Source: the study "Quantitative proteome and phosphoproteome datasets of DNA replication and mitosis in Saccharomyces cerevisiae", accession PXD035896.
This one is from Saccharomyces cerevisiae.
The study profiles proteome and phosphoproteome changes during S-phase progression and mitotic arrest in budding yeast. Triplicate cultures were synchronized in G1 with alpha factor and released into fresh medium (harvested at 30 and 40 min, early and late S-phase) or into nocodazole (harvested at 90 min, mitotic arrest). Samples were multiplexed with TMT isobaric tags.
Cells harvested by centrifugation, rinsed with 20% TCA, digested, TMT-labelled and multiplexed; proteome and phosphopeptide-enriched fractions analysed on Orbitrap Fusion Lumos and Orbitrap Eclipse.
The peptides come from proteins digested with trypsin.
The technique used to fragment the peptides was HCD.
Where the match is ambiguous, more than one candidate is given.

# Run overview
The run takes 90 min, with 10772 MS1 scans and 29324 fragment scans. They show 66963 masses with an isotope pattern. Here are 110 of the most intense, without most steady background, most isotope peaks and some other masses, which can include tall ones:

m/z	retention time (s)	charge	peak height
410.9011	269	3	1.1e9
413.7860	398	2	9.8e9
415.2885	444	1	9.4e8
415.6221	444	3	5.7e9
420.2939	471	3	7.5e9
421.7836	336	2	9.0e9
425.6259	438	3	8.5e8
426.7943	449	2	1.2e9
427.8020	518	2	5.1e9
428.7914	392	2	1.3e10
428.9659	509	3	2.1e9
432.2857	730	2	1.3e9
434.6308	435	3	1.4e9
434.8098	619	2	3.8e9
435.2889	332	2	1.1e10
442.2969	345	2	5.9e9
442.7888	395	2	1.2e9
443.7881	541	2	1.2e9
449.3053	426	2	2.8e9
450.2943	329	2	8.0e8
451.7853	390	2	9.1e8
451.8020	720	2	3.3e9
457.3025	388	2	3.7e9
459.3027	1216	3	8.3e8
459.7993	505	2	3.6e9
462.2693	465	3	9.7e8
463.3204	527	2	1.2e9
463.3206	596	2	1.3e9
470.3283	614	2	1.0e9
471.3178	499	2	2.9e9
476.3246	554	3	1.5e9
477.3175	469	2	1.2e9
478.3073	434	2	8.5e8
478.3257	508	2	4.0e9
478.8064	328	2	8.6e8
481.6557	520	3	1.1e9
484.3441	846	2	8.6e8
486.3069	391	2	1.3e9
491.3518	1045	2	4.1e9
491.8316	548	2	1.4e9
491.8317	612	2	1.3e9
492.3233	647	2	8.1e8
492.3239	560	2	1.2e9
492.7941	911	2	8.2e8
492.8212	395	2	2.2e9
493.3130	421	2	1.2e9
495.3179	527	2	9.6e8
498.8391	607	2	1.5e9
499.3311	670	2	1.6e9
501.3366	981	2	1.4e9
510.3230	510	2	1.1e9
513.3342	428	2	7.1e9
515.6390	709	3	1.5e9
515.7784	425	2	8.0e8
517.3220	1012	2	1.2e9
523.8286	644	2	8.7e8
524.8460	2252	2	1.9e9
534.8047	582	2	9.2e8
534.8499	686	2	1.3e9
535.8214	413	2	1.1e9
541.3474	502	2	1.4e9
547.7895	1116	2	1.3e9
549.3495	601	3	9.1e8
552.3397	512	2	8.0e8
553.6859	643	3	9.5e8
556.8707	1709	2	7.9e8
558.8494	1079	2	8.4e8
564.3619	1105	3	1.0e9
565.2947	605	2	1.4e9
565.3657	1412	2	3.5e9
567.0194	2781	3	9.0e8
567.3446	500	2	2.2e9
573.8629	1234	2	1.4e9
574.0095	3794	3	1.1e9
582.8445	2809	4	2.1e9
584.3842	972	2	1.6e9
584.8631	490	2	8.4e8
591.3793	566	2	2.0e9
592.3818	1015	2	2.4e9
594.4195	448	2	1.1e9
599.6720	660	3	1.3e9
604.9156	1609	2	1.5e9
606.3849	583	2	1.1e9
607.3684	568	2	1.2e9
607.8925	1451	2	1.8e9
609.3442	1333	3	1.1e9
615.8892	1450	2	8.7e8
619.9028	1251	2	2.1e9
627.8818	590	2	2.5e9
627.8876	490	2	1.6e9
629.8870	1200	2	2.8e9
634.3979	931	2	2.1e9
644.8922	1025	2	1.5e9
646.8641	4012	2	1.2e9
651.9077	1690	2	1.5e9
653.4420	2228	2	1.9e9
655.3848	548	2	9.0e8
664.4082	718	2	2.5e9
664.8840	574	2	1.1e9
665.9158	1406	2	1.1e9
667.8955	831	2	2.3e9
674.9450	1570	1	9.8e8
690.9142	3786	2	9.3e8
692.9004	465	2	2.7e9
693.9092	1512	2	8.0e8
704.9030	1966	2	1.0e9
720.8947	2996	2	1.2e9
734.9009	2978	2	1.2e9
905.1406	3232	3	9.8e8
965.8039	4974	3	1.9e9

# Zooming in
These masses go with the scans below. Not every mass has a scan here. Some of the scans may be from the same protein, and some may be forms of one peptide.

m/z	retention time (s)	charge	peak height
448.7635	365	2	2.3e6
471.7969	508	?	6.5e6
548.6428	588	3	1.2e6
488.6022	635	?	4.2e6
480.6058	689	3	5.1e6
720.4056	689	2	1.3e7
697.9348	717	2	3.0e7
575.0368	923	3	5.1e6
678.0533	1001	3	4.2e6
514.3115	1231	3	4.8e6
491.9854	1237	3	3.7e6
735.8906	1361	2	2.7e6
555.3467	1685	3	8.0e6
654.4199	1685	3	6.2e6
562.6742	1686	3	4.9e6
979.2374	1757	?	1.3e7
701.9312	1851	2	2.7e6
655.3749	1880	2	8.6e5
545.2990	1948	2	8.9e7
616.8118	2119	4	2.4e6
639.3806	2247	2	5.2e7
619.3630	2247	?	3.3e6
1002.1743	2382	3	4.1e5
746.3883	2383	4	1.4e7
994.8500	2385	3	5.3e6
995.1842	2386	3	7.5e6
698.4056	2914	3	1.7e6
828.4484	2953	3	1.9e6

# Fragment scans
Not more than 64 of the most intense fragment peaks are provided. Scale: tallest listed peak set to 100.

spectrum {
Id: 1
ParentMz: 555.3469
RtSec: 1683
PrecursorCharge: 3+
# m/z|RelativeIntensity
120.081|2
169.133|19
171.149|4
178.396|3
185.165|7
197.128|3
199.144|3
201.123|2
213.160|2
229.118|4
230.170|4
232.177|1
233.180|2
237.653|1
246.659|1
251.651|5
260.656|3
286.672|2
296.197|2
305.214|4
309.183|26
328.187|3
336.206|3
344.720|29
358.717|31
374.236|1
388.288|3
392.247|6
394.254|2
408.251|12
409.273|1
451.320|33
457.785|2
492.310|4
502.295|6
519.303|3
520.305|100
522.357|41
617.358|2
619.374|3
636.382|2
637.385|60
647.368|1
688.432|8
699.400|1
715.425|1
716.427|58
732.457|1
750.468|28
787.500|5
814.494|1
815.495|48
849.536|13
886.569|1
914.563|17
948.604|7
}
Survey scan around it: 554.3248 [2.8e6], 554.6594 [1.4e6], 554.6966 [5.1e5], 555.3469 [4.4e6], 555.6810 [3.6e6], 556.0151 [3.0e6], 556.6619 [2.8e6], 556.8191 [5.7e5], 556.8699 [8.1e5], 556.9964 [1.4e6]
Shortlist: {"[TMTpro]-SQPVVVIDAK[TMTpro]": "firm, 99%"}
Assignments: y1 451.32; y2 522.36; y3 637.39; y4 750.47; y5 849.54; y6 948.60; b1 392.25; b2 520.31; b3 617.36; b4 716.43; b5 815.50; b6 914.56; y3-H2O 619.37; y4-H2O 732.46; b2-H2O 502.30; b4-NH3 699.40; a2 492.31; a4 688.43; a5 787.50; a6 886.57; internal PV-CO 169.13; internal VV-CO 171.15; internal VI-CO 185.17; internal PV 197.13; internal VV 199.14; internal ID-CO 201.12; internal VI 213.16; internal ID 229.12; internal PVV 296.20; internal VID 328.19; whole tag 305.21

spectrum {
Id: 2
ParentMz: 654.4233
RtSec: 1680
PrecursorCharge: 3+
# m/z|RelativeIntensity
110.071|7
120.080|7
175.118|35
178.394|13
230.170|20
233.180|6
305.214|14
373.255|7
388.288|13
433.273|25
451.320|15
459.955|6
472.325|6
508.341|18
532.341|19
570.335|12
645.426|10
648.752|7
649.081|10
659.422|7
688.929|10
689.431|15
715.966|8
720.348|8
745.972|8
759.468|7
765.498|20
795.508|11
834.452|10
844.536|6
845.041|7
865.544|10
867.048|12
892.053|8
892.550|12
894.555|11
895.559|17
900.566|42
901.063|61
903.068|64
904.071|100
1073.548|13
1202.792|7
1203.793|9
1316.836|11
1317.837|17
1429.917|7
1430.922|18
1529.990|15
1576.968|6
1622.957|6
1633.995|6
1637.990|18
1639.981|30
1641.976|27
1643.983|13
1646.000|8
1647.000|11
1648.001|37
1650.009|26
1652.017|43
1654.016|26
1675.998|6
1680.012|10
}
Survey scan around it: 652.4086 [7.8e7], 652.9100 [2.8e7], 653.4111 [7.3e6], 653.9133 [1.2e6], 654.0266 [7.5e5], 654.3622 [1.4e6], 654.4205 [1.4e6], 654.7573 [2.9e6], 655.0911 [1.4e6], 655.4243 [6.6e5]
Shortlist: {"[TMTpro]-QVLNGQK[TMTpro]IVVVR": "good, 90%"}
Assignments: y1 175.12; y3 373.26; y4 472.33; y8 1202.79; y9 1316.84; y10 1429.92; b1 433.27; b2 532.34; b3 645.43; b4 759.47; b7(2+) 688.93; b10(2+) 844.54; parent-NH3(3+) 648.75; whole tag 305.21; parent-NH3(3+) M+1 649.08; b7(2+) M+1 689.43; b10(2+) M+1 845.04; y8 M+1 1203.79; y9 M+1 1317.84

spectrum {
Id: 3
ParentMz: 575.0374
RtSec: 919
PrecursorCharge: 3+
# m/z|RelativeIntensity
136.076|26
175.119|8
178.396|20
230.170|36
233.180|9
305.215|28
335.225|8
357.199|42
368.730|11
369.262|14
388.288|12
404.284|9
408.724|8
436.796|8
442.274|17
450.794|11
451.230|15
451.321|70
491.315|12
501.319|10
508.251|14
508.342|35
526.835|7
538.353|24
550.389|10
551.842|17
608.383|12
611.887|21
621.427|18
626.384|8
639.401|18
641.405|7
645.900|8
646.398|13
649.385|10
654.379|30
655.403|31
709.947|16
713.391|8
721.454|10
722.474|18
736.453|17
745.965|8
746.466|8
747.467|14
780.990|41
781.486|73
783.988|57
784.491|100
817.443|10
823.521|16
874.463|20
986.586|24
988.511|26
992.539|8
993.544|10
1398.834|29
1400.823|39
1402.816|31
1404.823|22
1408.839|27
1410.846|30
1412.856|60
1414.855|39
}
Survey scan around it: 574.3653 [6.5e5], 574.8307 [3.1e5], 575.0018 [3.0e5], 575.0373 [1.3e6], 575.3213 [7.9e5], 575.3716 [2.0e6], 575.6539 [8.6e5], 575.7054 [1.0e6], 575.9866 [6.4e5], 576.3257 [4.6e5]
Shortlist: {"[TMTpro]-K[TMTpro]YTTLGK[TMTpro]": "firm, 99%"}
Assignments: y1 451.32; y2 508.34; y3 621.43; y4 722.47; y5 823.52; y6 986.59; b1(2+) 369.26; b2(2+) 450.79; b3(2+) 501.32; b4(2+) 551.84; b5(2+) 608.38; y2-NH3 491.32; immonium Y 136.08; whole tag 305.22

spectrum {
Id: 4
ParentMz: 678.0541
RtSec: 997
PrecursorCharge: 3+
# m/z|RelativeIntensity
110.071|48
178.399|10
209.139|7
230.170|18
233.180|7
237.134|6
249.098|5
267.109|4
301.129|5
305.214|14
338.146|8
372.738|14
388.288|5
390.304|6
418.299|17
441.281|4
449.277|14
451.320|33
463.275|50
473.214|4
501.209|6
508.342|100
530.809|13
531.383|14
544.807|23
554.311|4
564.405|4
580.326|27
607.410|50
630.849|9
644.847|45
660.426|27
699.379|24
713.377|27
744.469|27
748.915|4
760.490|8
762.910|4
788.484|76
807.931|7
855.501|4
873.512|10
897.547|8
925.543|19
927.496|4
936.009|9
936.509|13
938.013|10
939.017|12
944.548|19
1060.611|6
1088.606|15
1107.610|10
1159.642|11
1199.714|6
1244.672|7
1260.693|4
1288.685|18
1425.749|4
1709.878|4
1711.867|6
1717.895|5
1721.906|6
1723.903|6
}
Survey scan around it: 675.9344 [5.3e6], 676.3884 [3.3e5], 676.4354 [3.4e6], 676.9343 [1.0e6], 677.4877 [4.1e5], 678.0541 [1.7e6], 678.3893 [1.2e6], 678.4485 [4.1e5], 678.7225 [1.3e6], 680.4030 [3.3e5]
Shortlist: {"[TMTpro]-LLEQHYAEHVGK[TMTpro]": "firm, 99%"}
Assignments: y1 451.32; y2 508.34; y3 607.41; y4 744.47; y4(2+) 372.74; y5 873.51; y6 944.55; y7 1107.61; y7(2+) 554.31; y8 1244.67; y11(2+) 807.93; b1 418.30; b2 531.38; b3 660.43; b4 788.48; b5 925.54; b5(2+) 463.28; b6 1088.61; b6(2+) 544.81; b7 1159.64; b7(2+) 580.33; b8 1288.69; b8(2+) 644.85; b9 1425.75; b9(2+) 713.38; b10(2+) 762.91; y5-H2O 855.50; a1 390.30; a4 760.49; a5 897.55; a6 1060.61; a8 1260.69; internal HV-CO 209.14; internal HV 237.13; internal EH-H2O 249.10; internal EH 267.11; internal HY 301.13; internal AEH 338.15; internal HYAE 501.21; immonium H 110.07; whole tag 305.21

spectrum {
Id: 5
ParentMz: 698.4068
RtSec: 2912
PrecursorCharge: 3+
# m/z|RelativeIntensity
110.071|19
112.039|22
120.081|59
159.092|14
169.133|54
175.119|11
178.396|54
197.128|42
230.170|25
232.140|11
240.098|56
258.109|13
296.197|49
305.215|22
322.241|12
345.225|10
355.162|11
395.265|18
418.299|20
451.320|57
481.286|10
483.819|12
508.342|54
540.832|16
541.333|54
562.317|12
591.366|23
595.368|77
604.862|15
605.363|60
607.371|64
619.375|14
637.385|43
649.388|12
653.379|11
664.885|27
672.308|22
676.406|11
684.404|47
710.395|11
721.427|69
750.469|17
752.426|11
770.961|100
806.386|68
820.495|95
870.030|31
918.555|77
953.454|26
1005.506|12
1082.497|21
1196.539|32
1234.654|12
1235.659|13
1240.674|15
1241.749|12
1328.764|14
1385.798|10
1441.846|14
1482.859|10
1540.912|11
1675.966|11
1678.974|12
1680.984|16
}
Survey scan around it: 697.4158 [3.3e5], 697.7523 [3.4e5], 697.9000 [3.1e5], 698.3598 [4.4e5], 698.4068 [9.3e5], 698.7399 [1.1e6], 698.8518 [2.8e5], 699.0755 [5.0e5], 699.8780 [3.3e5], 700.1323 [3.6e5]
Shortlist: {"[Acetyl]-SQPVVVIDAK[TMTpro]DHLLGR": "firm, 99%"}
Assignments: y1 175.12; y2 232.14; y3 345.23; y5 595.37; y6 710.40; y8(2+) 607.37; y9 1328.76; y9(2+) 664.89; y10 1441.85; y10(2+) 721.43; y11 1540.91; y11(2+) 770.96; y12(2+) 820.50; y13(2+) 870.03; y14(2+) 918.56; b2 258.11; b3 355.16; b2-H2O 240.10; internal PVV 296.20; internal PVVV 395.27; internal DAK[TMTpro] 619.38; immonium H 110.07; whole tag 305.22

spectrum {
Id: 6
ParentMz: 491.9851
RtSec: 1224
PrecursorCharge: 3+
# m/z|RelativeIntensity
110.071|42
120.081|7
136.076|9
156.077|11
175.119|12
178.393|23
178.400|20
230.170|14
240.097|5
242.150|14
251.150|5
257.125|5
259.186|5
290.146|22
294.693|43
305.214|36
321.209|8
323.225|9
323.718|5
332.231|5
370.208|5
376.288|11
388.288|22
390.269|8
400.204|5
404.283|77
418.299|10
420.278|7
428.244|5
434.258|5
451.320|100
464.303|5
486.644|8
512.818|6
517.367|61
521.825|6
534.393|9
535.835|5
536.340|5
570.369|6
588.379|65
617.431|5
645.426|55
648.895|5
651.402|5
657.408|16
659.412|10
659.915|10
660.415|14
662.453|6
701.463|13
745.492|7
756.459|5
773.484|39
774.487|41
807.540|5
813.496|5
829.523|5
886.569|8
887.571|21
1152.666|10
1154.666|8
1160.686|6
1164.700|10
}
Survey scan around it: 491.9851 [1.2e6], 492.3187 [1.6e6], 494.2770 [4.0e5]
Shortlist: {"[TMTpro]-VLQQLHK[TMTpro]": "firm, 99%"}
Assignments: y1 451.32; y2 588.38; y2(2+) 294.69; y3 701.46; y4 829.52; y6(2+) 535.84; b1 404.28; b2 517.37; b3 645.43; b4 773.48; b5 886.57; y2-H2O 570.37; b4-NH3 756.46; a1 376.29; a3 617.43; a4 745.49; internal LQ 242.15; internal LH 251.15; internal QQ 257.13; internal LQQ 370.21; immonium H 110.07; whole tag 305.21; y6(2+) M+1 536.34

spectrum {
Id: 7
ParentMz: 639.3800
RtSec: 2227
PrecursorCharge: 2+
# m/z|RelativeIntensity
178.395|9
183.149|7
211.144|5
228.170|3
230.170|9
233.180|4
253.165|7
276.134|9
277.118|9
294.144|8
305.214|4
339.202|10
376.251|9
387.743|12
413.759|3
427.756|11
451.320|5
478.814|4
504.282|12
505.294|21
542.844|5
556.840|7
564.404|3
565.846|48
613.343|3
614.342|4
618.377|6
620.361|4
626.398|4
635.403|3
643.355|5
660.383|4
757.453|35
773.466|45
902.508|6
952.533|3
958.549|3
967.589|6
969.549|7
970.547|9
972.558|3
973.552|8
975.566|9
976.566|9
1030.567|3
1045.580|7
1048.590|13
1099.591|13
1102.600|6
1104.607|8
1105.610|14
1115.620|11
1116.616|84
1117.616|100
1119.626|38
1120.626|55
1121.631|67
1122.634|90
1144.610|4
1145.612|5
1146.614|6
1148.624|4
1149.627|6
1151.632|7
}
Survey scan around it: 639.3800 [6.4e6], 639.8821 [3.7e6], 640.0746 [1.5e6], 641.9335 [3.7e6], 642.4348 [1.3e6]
Shortlist: {"[TMTpro]-AELESRIR": "speculative, 20%", "[TMTpro]-AEIESRLR": "speculative, 10%"}
I/L variants: identical fragment masses.
Assignments for the first candidate: y5 660.38; y6 773.47; y7 902.51; b1 376.25; b2 505.29; b3 618.38; y5-NH3 643.36; b6-H2O 972.56; whole tag 305.21

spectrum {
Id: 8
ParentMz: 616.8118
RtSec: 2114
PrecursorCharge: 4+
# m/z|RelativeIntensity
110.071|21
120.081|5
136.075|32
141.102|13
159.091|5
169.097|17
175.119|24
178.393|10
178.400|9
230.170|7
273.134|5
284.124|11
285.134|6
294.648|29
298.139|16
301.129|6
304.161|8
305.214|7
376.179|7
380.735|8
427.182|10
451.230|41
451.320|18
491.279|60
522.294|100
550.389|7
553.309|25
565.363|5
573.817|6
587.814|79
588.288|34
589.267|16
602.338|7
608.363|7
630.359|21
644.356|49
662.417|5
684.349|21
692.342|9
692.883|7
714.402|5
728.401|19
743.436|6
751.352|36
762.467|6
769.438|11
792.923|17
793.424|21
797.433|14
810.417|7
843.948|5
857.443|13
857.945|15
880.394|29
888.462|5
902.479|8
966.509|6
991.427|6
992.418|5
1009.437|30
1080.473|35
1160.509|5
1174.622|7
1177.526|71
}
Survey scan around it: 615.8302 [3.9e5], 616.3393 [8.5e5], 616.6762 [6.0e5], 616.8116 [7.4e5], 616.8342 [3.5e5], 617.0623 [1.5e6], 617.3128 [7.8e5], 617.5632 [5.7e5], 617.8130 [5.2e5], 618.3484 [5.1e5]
Shortlist: {"[TMTpro]-ADLRPADMIPAEEYHFER": "firm, 99%"}
Assignments: y1 175.12; y2 304.16; y3 451.23; y4 588.29; y4(2+) 294.65; y5 751.35; y5(2+) 376.18; y6 880.39; y7 1009.44; y8 1080.47; y9 1177.53; y9(2+) 589.27; b2 491.28; b4(2+) 380.74; b7(2+) 522.29; b8 1174.62; b8(2+) 587.81; b9(2+) 644.36; b10(2+) 692.88; b11(2+) 728.40; b12(2+) 792.92; b13(2+) 857.44; y7-H2O 991.43; y7-NH3 992.42; y9-NH3 1160.51; b4-NH3 743.44; internal PA-CO 141.10; internal PA 169.10; internal YH-CO 273.13; internal PAD 284.12; internal HF 285.13; internal PAE 298.14; internal YH 301.13; internal PAEE 427.18; immonium H 110.07; immonium F 120.08; immonium Y 136.08; whole tag 305.21; b12(2+) M+1 793.42; b13(2+) M+1 857.95

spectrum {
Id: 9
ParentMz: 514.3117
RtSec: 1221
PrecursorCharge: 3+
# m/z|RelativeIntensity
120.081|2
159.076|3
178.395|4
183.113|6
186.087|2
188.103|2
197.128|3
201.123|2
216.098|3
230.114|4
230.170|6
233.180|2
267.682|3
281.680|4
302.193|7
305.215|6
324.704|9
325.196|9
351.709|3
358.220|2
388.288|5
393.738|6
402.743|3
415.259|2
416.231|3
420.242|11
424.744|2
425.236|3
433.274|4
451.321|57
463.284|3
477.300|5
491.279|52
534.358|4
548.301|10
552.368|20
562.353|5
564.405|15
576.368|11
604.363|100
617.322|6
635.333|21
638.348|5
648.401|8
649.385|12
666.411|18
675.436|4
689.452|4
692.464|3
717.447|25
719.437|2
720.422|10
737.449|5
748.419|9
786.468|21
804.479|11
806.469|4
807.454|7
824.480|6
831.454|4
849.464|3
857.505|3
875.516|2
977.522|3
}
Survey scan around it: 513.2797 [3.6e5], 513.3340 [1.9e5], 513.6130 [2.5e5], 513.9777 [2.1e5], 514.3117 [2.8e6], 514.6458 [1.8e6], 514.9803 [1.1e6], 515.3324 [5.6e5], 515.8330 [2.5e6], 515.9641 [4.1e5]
Shortlist: {"[TMTpro]-DALLSANTK[TMTpro]": "firm, 99%"}
Assignments: y1 451.32; y2 552.37; y3 666.41; y4 737.45; y5 824.48; b1 420.24; b2 491.28; b3 604.36; b4 717.45; b5 804.48; b6 875.52; y2-H2O 534.36; y2-H2O(2+) 267.68; y3-H2O 648.40; y3-NH3 649.39; y3-H2O(2+) 324.70; y3-NH3(2+) 325.20; y4-H2O 719.44; y4-NH3 720.42; y5-H2O 806.47; y5-NH3 807.45; b5-H2O 786.47; b6-H2O 857.51; a2 463.28; a3 576.37; a4 689.45; internal SA 159.08; internal LS-H2O 183.11; internal AN 186.09; internal NT-CO 188.10; internal LS 201.12; internal NT 216.10; whole tag 305.22

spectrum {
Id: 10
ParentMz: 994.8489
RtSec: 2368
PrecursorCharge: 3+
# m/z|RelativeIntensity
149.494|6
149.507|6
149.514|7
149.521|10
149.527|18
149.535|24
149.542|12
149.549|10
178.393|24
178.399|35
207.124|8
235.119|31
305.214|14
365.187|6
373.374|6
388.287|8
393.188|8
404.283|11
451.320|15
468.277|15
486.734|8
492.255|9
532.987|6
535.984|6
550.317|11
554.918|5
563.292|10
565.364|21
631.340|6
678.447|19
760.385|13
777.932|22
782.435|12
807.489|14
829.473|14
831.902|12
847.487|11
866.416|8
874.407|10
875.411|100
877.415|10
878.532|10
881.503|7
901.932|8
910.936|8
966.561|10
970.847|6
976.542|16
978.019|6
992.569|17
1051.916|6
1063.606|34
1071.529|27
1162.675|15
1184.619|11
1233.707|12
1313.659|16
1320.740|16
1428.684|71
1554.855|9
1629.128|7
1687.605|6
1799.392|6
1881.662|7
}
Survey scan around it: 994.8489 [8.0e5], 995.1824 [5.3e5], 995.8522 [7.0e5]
Shortlist: {"[TMTpro]-YYEDPVLEDPHSAVANAELNK[TMTpro]": "firm, 99%"}
Assignments: y1 451.32; y2 565.36; y3 678.45; y4 807.49; y5 878.53; y6 992.57; y7 1063.61; y8 1162.68; y9 1233.71; y10 1320.74; y12 1554.86; y12(2+) 777.93; b1 468.28; b2 631.34; b3 760.39; b4 875.41; b6 1071.53; b7 1184.62; b8 1313.66; b9 1428.68; b11(2+) 831.90; b13(2+) 910.94; b12-H2O(2+) 866.42; b13-H2O(2+) 901.93; internal PH-CO 207.12; internal PH 235.12; internal PHSA 393.19; internal PHSAV 492.26; internal PHSAVA 563.29; whole tag 305.21

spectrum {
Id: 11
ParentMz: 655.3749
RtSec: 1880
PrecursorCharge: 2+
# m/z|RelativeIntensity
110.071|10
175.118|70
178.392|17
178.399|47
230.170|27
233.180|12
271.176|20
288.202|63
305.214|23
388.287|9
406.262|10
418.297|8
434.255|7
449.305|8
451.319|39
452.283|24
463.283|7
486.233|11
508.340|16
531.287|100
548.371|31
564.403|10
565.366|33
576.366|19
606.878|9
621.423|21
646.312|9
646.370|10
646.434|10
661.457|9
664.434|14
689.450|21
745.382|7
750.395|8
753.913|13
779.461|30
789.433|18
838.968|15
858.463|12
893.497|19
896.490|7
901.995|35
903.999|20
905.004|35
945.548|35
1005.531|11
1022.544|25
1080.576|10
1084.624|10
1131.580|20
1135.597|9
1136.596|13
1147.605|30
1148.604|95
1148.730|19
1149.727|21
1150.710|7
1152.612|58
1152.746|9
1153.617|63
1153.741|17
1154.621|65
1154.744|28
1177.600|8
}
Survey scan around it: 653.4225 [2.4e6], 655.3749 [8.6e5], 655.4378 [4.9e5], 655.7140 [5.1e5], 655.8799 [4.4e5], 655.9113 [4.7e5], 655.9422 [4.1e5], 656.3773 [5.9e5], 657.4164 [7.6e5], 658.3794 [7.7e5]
Shortlist: {"[TMTpro]-FIVDNELR": "firm, 99%"}
Assignments: y1 175.12; y2 288.20; y4 531.29; y5 646.31; y6 745.38; y7 858.46; b1 452.28; b2 565.37; b3 664.43; b4 779.46; b5 893.50; b6 1022.54; y2-NH3 271.18; parent-H2O(2+) 646.37; whole tag 305.21

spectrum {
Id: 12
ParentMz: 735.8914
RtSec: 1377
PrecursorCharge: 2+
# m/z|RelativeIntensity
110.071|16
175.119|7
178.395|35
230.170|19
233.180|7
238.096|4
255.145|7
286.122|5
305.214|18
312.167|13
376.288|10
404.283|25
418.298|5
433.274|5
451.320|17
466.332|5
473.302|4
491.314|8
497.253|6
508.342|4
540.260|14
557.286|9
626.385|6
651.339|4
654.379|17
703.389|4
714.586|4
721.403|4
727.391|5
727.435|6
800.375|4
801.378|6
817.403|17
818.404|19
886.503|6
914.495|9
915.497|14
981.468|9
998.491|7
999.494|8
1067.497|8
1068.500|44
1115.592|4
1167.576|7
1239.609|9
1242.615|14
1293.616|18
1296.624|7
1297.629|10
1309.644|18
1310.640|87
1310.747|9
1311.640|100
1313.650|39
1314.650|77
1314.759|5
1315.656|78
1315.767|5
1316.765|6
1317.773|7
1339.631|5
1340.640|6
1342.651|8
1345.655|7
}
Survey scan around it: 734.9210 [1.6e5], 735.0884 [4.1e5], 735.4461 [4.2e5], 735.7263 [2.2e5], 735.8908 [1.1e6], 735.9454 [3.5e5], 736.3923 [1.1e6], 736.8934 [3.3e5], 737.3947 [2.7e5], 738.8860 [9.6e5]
Shortlist: {"[TMTpro]-VSYPYPMGPR": "firm, 99%"}
Assignments: y1 175.12; y5 557.29; y7 817.40; y9 1067.50; b1 404.28; b2 491.31; b3 654.38; b5 914.50; y2-NH3 255.15; y3-NH3 312.17; y5-NH3 540.26; y7-NH3 800.38; b2-H2O 473.30; a1 376.29; a3 626.39; a5 886.50; whole tag 305.21

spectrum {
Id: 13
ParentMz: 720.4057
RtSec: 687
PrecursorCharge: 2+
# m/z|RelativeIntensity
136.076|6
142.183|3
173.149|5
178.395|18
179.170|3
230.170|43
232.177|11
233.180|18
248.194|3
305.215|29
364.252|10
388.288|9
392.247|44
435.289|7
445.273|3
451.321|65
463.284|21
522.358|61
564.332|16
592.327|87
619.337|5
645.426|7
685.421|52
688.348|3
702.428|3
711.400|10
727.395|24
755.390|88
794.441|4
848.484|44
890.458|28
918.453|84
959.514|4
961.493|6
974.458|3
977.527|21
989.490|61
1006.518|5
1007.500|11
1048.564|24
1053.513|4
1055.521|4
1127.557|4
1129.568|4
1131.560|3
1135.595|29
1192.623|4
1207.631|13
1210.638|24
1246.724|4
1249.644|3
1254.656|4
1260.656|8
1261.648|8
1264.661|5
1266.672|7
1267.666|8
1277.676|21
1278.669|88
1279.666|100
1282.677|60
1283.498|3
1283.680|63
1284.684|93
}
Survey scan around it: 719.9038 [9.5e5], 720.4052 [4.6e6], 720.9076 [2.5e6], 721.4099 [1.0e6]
Shortlist: {"[TMTpro]-SAEYYAK[TMTpro]": "firm, 99%"}
Assignments: y1 451.32; y2 522.36; y3 685.42; y4 848.48; y5 977.53; y6 1048.56; b1 392.25; b2 463.28; b3 592.33; b4 755.39; b5 918.45; b6 989.49; y5-H2O 959.51; b2-H2O 445.27; a1 364.25; a2 435.29; a3 564.33; a4 727.40; a5 890.46; a6 961.49; parent-H2O(2+) 711.40; immonium Y 136.08; whole tag 305.22

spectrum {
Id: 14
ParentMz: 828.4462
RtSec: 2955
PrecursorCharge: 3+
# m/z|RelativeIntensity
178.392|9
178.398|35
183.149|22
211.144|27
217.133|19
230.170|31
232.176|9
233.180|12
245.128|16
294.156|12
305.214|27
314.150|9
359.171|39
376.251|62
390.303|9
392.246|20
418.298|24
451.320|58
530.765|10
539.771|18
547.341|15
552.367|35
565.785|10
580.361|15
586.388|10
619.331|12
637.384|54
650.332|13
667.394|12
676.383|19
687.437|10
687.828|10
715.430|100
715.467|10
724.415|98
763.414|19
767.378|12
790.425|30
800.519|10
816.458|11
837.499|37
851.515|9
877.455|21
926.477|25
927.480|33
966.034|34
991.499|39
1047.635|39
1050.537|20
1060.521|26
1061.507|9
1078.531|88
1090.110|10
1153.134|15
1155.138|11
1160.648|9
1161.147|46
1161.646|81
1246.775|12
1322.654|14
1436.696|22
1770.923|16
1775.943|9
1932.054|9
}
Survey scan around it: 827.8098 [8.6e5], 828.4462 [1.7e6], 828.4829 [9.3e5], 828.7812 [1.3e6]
Shortlist: {"[TMTpro]-IEENSNSPFNPLLSGEK[TMTpro]": "firm, 99%"}
Assignments: y1 451.32; y2 580.36; y3 637.38; y4 724.42; y5 837.50; y7 1047.64; b1 418.30; b2 547.34; b3 676.38; b4 790.43; b5 877.46; b6 991.50; b7 1078.53; b9 1322.65; b10 1436.70; b7-H2O 1060.52; b7-NH3 1061.51; a1 390.30; a7 1050.54; internal PFN 359.17; whole tag 305.21

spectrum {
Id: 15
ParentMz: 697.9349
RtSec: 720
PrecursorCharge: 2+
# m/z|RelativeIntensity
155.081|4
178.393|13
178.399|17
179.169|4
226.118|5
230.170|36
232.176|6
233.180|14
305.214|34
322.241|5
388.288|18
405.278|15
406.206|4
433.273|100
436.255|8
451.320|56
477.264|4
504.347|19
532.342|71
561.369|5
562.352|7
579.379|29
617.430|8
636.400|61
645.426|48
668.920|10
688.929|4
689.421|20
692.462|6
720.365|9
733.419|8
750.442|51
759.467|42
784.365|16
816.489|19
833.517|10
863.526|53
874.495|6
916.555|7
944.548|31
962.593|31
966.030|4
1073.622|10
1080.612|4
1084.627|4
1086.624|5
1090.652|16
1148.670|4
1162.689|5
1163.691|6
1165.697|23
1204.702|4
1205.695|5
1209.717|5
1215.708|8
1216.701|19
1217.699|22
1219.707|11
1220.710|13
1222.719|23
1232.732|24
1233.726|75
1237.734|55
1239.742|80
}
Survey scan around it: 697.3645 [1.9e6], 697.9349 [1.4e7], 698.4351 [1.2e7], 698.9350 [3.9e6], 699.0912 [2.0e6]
Relative to scan 2, the neutral mass is about 566.39 Da lighter. Shared peaks include scan 2's b1, b2, b3 and b4. Shifted by that mass: that scan's y8 to 636.40 (y3 here), y9 to 750.44 (y4 here), y10 to 863.53 (y5 here).
Shortlist: {"[TMTpro]-QVLNGQK[TMTpro]": "firm, 99%"}
Assignments: y1 451.32; y2 579.38; y3 636.40; y4 750.44; y5 863.53; y6 962.59; b1 433.27; b2 532.34; b3 645.43; b4 759.47; b5 816.49; b6 944.55; y2-H2O 561.37; y2-NH3 562.35; y4-NH3 733.42; a1 405.28; a2 504.35; a3 617.43; a6 916.56; parent-H2O(2+) 688.93; parent-NH3(2+) 689.42; whole tag 305.21

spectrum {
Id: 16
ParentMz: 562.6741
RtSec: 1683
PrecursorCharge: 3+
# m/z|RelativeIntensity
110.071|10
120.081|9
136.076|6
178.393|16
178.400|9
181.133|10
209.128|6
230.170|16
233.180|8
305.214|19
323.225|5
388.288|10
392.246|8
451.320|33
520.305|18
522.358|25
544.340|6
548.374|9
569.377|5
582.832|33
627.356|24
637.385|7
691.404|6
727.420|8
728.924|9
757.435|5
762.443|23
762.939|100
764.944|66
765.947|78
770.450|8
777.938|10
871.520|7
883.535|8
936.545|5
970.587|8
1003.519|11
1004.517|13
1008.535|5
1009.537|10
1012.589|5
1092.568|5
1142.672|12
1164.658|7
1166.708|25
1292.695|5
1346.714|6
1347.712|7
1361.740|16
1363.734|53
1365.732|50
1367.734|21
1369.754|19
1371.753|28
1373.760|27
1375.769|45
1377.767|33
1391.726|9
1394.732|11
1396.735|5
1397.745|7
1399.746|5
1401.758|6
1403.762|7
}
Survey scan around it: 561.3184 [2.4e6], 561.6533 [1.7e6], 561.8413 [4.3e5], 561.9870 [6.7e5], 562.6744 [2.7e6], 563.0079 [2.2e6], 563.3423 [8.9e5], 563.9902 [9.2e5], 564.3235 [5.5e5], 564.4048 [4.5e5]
Shortlist: no confident match

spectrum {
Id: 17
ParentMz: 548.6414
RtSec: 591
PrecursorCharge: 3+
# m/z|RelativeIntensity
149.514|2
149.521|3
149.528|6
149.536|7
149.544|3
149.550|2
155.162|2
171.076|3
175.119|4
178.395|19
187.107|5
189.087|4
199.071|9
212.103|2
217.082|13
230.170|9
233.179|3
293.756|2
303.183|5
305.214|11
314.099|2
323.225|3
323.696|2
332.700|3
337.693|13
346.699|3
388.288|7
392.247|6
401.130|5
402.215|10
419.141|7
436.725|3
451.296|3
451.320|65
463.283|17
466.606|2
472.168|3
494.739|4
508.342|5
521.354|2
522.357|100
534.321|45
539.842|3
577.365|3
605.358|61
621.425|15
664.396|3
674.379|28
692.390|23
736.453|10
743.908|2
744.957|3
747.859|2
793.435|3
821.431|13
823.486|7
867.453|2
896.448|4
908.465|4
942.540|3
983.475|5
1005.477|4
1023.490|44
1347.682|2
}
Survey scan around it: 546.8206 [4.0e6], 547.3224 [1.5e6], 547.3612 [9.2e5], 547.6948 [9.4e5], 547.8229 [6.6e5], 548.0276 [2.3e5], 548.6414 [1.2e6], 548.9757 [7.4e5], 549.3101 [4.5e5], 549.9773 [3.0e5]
Shortlist: {"[TMTpro]-SAAASESDVAK[TMTpro]": "firm, 99%"}
Assignments: y1 451.32; y2 522.36; y3 621.43; y4 736.45; y5 823.49; b1 392.25; b2 463.28; b3 534.32; b4 605.36; b5 692.39; b6 821.43; b7 908.47; b8 1023.49; b5-H2O 674.38; b8-H2O 1005.48; a4 577.37; a5 664.40; a6 793.44; internal SE-CO 189.09; internal SE-H2O 199.07; internal SE 217.08; internal SESD 419.14; whole tag 305.21

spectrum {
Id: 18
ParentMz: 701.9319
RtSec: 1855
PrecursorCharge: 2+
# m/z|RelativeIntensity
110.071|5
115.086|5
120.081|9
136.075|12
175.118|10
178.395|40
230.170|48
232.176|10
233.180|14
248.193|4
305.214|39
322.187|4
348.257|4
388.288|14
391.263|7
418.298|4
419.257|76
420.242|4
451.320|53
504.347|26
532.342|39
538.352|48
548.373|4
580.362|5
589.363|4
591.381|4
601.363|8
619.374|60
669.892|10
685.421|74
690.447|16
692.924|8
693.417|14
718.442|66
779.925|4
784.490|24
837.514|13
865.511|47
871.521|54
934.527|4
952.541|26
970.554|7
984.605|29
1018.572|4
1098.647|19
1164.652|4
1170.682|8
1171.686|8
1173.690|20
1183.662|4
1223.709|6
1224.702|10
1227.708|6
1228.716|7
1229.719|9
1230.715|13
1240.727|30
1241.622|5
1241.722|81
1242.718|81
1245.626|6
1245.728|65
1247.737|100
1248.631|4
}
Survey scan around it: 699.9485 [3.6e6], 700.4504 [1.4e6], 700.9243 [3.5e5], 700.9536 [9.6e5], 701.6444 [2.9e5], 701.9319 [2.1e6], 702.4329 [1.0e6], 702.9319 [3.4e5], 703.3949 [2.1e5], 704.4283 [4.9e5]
Shortlist: {"[TMTpro]-NISVFSK[TMTpro]": "firm, 99%"}
Assignments: y1 451.32; y2 538.35; y3 685.42; y4 784.49; y5 871.52; y6 984.61; b1 419.26; b2 532.34; b3 619.37; b4 718.44; b5 865.51; b6 952.54; b3-H2O 601.36; b6-H2O 934.53; a1 391.26; a2 504.35; a3 591.38; a4 690.45; a5 837.51; parent-H2O(2+) 692.92; parent-NH3(2+) 693.42; immonium F 120.08; whole tag 305.21

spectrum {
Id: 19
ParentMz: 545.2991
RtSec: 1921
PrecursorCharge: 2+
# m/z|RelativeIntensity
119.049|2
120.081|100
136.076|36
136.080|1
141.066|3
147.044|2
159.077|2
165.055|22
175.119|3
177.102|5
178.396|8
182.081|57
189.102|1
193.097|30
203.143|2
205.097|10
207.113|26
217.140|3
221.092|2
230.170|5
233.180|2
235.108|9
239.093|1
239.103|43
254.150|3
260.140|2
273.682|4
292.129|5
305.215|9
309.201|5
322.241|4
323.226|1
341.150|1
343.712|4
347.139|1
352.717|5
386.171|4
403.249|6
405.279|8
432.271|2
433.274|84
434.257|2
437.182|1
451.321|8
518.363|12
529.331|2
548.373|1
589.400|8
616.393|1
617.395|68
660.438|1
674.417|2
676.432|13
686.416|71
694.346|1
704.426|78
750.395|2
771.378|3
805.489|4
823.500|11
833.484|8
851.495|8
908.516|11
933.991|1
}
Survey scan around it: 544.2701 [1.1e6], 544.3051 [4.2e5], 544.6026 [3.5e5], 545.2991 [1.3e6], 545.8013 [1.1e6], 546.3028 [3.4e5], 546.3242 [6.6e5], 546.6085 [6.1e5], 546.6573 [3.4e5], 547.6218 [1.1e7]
Shortlist: {"[TMTpro]-QLASFGY": "good, 95%"}
Assignments: y1 182.08; y2 239.10; y3 386.17; b1 433.27; b3 617.40; b4 704.43; b5 851.50; b6 908.52; y2-H2O 221.09; b2-NH3 529.33; b4-H2O 686.42; b5-H2O 833.48; a1 405.28; a2 518.36; a3 589.40; a4 676.43; a5 823.50; internal AS-H2O 141.07; internal AS 159.08; internal FG-CO 177.10; internal FG 205.10; internal SF-CO 207.11; internal SF 235.11; internal SFG 292.13; immonium F 120.08; immonium Y 136.08; whole tag 305.22

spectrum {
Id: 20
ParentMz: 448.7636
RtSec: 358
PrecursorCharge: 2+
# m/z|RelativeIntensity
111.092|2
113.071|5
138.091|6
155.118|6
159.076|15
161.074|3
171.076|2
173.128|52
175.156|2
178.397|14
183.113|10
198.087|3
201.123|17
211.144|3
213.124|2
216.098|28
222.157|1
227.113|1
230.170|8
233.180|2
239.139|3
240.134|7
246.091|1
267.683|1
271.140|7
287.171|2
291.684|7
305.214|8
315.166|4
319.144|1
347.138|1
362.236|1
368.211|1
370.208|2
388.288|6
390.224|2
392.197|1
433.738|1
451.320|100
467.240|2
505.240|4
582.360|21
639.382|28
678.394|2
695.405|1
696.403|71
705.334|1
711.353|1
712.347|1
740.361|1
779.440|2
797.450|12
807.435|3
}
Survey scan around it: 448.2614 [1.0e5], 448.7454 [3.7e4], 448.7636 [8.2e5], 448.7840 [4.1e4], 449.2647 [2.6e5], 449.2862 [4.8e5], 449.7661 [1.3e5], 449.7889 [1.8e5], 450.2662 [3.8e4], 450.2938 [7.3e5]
Shortlist: unknown

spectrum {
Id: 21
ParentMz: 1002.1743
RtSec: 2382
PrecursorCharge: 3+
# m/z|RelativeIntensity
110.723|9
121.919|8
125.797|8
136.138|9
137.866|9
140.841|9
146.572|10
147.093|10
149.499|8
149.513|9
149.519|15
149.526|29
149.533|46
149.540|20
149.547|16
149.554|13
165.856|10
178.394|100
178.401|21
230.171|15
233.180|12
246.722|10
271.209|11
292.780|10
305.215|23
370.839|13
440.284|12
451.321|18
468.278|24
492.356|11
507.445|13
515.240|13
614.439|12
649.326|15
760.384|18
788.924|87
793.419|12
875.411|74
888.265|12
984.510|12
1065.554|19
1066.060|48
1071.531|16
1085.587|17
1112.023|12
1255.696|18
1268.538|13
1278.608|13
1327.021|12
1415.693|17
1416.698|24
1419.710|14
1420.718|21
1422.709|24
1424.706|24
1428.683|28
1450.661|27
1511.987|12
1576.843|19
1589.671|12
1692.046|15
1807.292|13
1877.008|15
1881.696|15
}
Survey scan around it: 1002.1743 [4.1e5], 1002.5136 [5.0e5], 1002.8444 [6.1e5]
Shortlist: {"[TMTpro]-YYEDPVLEDPHSAVANAELNK[TMTpro] with a sodium ion in place of a proton (+21.982 Da); the site is not settled": "tentative, 40%"}
Assignments: y1 451.32; y7 1085.59; y9 1255.70; y12 1576.84; y12(2+) 788.92; y17(2+) 1065.55; b1 468.28; b3 760.38; b4 875.41; b6 1071.53; b9 1428.68; a1 440.28; whole tag 305.22; y17(2+) M+1 1066.06

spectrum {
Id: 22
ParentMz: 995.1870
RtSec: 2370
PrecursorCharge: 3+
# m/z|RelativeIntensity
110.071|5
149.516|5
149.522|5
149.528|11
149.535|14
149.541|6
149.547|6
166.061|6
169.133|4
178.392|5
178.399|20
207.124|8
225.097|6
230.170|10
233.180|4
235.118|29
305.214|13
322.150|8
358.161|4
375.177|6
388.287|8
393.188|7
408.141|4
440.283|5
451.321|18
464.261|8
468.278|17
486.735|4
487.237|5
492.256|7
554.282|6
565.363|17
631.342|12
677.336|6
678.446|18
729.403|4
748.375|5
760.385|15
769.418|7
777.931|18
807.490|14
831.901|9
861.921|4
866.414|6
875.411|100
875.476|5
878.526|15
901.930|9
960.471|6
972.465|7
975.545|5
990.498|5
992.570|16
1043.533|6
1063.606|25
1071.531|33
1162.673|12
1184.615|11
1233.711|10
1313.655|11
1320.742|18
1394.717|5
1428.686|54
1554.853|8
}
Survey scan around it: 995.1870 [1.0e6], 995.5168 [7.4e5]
Shortlist: {"[TMTpro]-YYEDPVLEDPHSAVANAELNK[TMTpro] picked at isotope +1": "firm, 99%"}
Assignments: y1 451.32; y2 565.36; y3 678.45; y4 807.49; y5 878.53; y6 992.57; y7 1063.61; y8 1162.67; y9 1233.71; y10 1320.74; y11(2+) 729.40; y12 1554.85; y12(2+) 777.93; b1 468.28; b2 631.34; b3 760.39; b4 875.41; b5 972.47; b6 1071.53; b7 1184.62; b8 1313.66; b9 1428.69; b11(2+) 831.90; b14(2+) 960.47; y6-NH3 975.55; y12-NH3(2+) 769.42; b12-H2O(2+) 866.41; b13-H2O(2+) 901.93; a1 440.28; a6 1043.53; internal PH-CO 207.12; internal HS 225.10; internal PH 235.12; internal PHS 322.15; internal LED 358.16; internal PHSA 393.19; internal YED 408.14; internal PHSAV 492.26; internal PVLED 554.28; immonium H 110.07; whole tag 305.21

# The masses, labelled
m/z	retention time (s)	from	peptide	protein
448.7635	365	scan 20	unlabelled	-
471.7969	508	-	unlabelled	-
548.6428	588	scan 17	[TMTpro]-SAAASESDVAK[TMTpro]	RPL16B
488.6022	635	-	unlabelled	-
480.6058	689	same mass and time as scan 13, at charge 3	[TMTpro]-SAEYYAK[TMTpro]	RPL16B (or a close relative)
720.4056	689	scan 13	[TMTpro]-SAEYYAK[TMTpro]	RPL16B (or a close relative)
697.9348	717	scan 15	[TMTpro]-QVLNGQK[TMTpro]	RPL16B
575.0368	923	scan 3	[TMTpro]-K[TMTpro]YTTLGK[TMTpro]	RPL16B (or a close relative)
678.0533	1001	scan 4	[TMTpro]-LLEQHYAEHVGK[TMTpro]	YNK1
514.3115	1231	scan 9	[TMTpro]-DALLSANTK[TMTpro]	DIG1
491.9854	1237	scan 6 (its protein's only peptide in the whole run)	[TMTpro]-VLQQLHK[TMTpro]	ADE8 (rests on one peptide)
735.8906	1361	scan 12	[TMTpro]-VSYPYPMGPR	DIG1
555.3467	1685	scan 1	[TMTpro]-SQPVVVIDAK[TMTpro]	RPL16B
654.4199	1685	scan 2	[TMTpro]-QVLNGQK[TMTpro]IVVVR	RPL16B
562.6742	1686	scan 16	unlabelled	-
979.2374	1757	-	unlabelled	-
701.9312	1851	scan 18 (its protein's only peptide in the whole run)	[TMTpro]-NISVFSK[TMTpro]	TRM5 (rests on one peptide)
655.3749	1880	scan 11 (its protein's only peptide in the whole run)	[TMTpro]-FIVDNELR	SIP2 (or a close relative) (rests on one peptide)
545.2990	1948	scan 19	[TMTpro]-QLASFGY	RPL16B
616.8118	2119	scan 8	[TMTpro]-ADLRPADMIPAEEYHFER	DIG1
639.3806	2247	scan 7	[TMTpro]-AELESRIR (only a guess)	MLP1, if the peptide is right
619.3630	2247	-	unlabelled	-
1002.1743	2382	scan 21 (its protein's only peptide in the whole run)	[TMTpro]-YYEDPVLEDPHSAVANAELNK[TMTpro] plus a sodium ion in place of a proton (+21.982 Da), site not determined (only a guess)	YER034W, if the peptide is right (rests on one peptide)
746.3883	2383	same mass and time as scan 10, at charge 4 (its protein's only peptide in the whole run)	[TMTpro]-YYEDPVLEDPHSAVANAELNK[TMTpro]	YER034W (rests on one peptide)
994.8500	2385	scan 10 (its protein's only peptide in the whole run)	[TMTpro]-YYEDPVLEDPHSAVANAELNK[TMTpro]	YER034W (rests on one peptide)
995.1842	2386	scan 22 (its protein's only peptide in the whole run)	[TMTpro]-YYEDPVLEDPHSAVANAELNK[TMTpro] picked at isotope +1	YER034W (rests on one peptide)
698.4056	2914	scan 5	[Acetyl]-SQPVVVIDAK[TMTpro]DHLLGR	RPL16B
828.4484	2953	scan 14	[TMTpro]-IEENSNSPFNPLLSGEK[TMTpro]	MLP1

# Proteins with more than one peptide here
- Scans 1, 2, 3, 5, 13, 15, 17 and 19: 8 peptides of Large ribosomal subunit protein uL13B (RPL16B, P26785). These scans cover residues 2-17, 25-36, 133-139, 163-169 and 181-198 of its 198 residues. 2 of the peptides could also come from a close relative.
- Scans 8, 9 and 12: 3 peptides of Down-regulator of invasive growth 1 (DIG1, Q03063). These scans cover residues 227-236 and 308-334 of its 452 residues.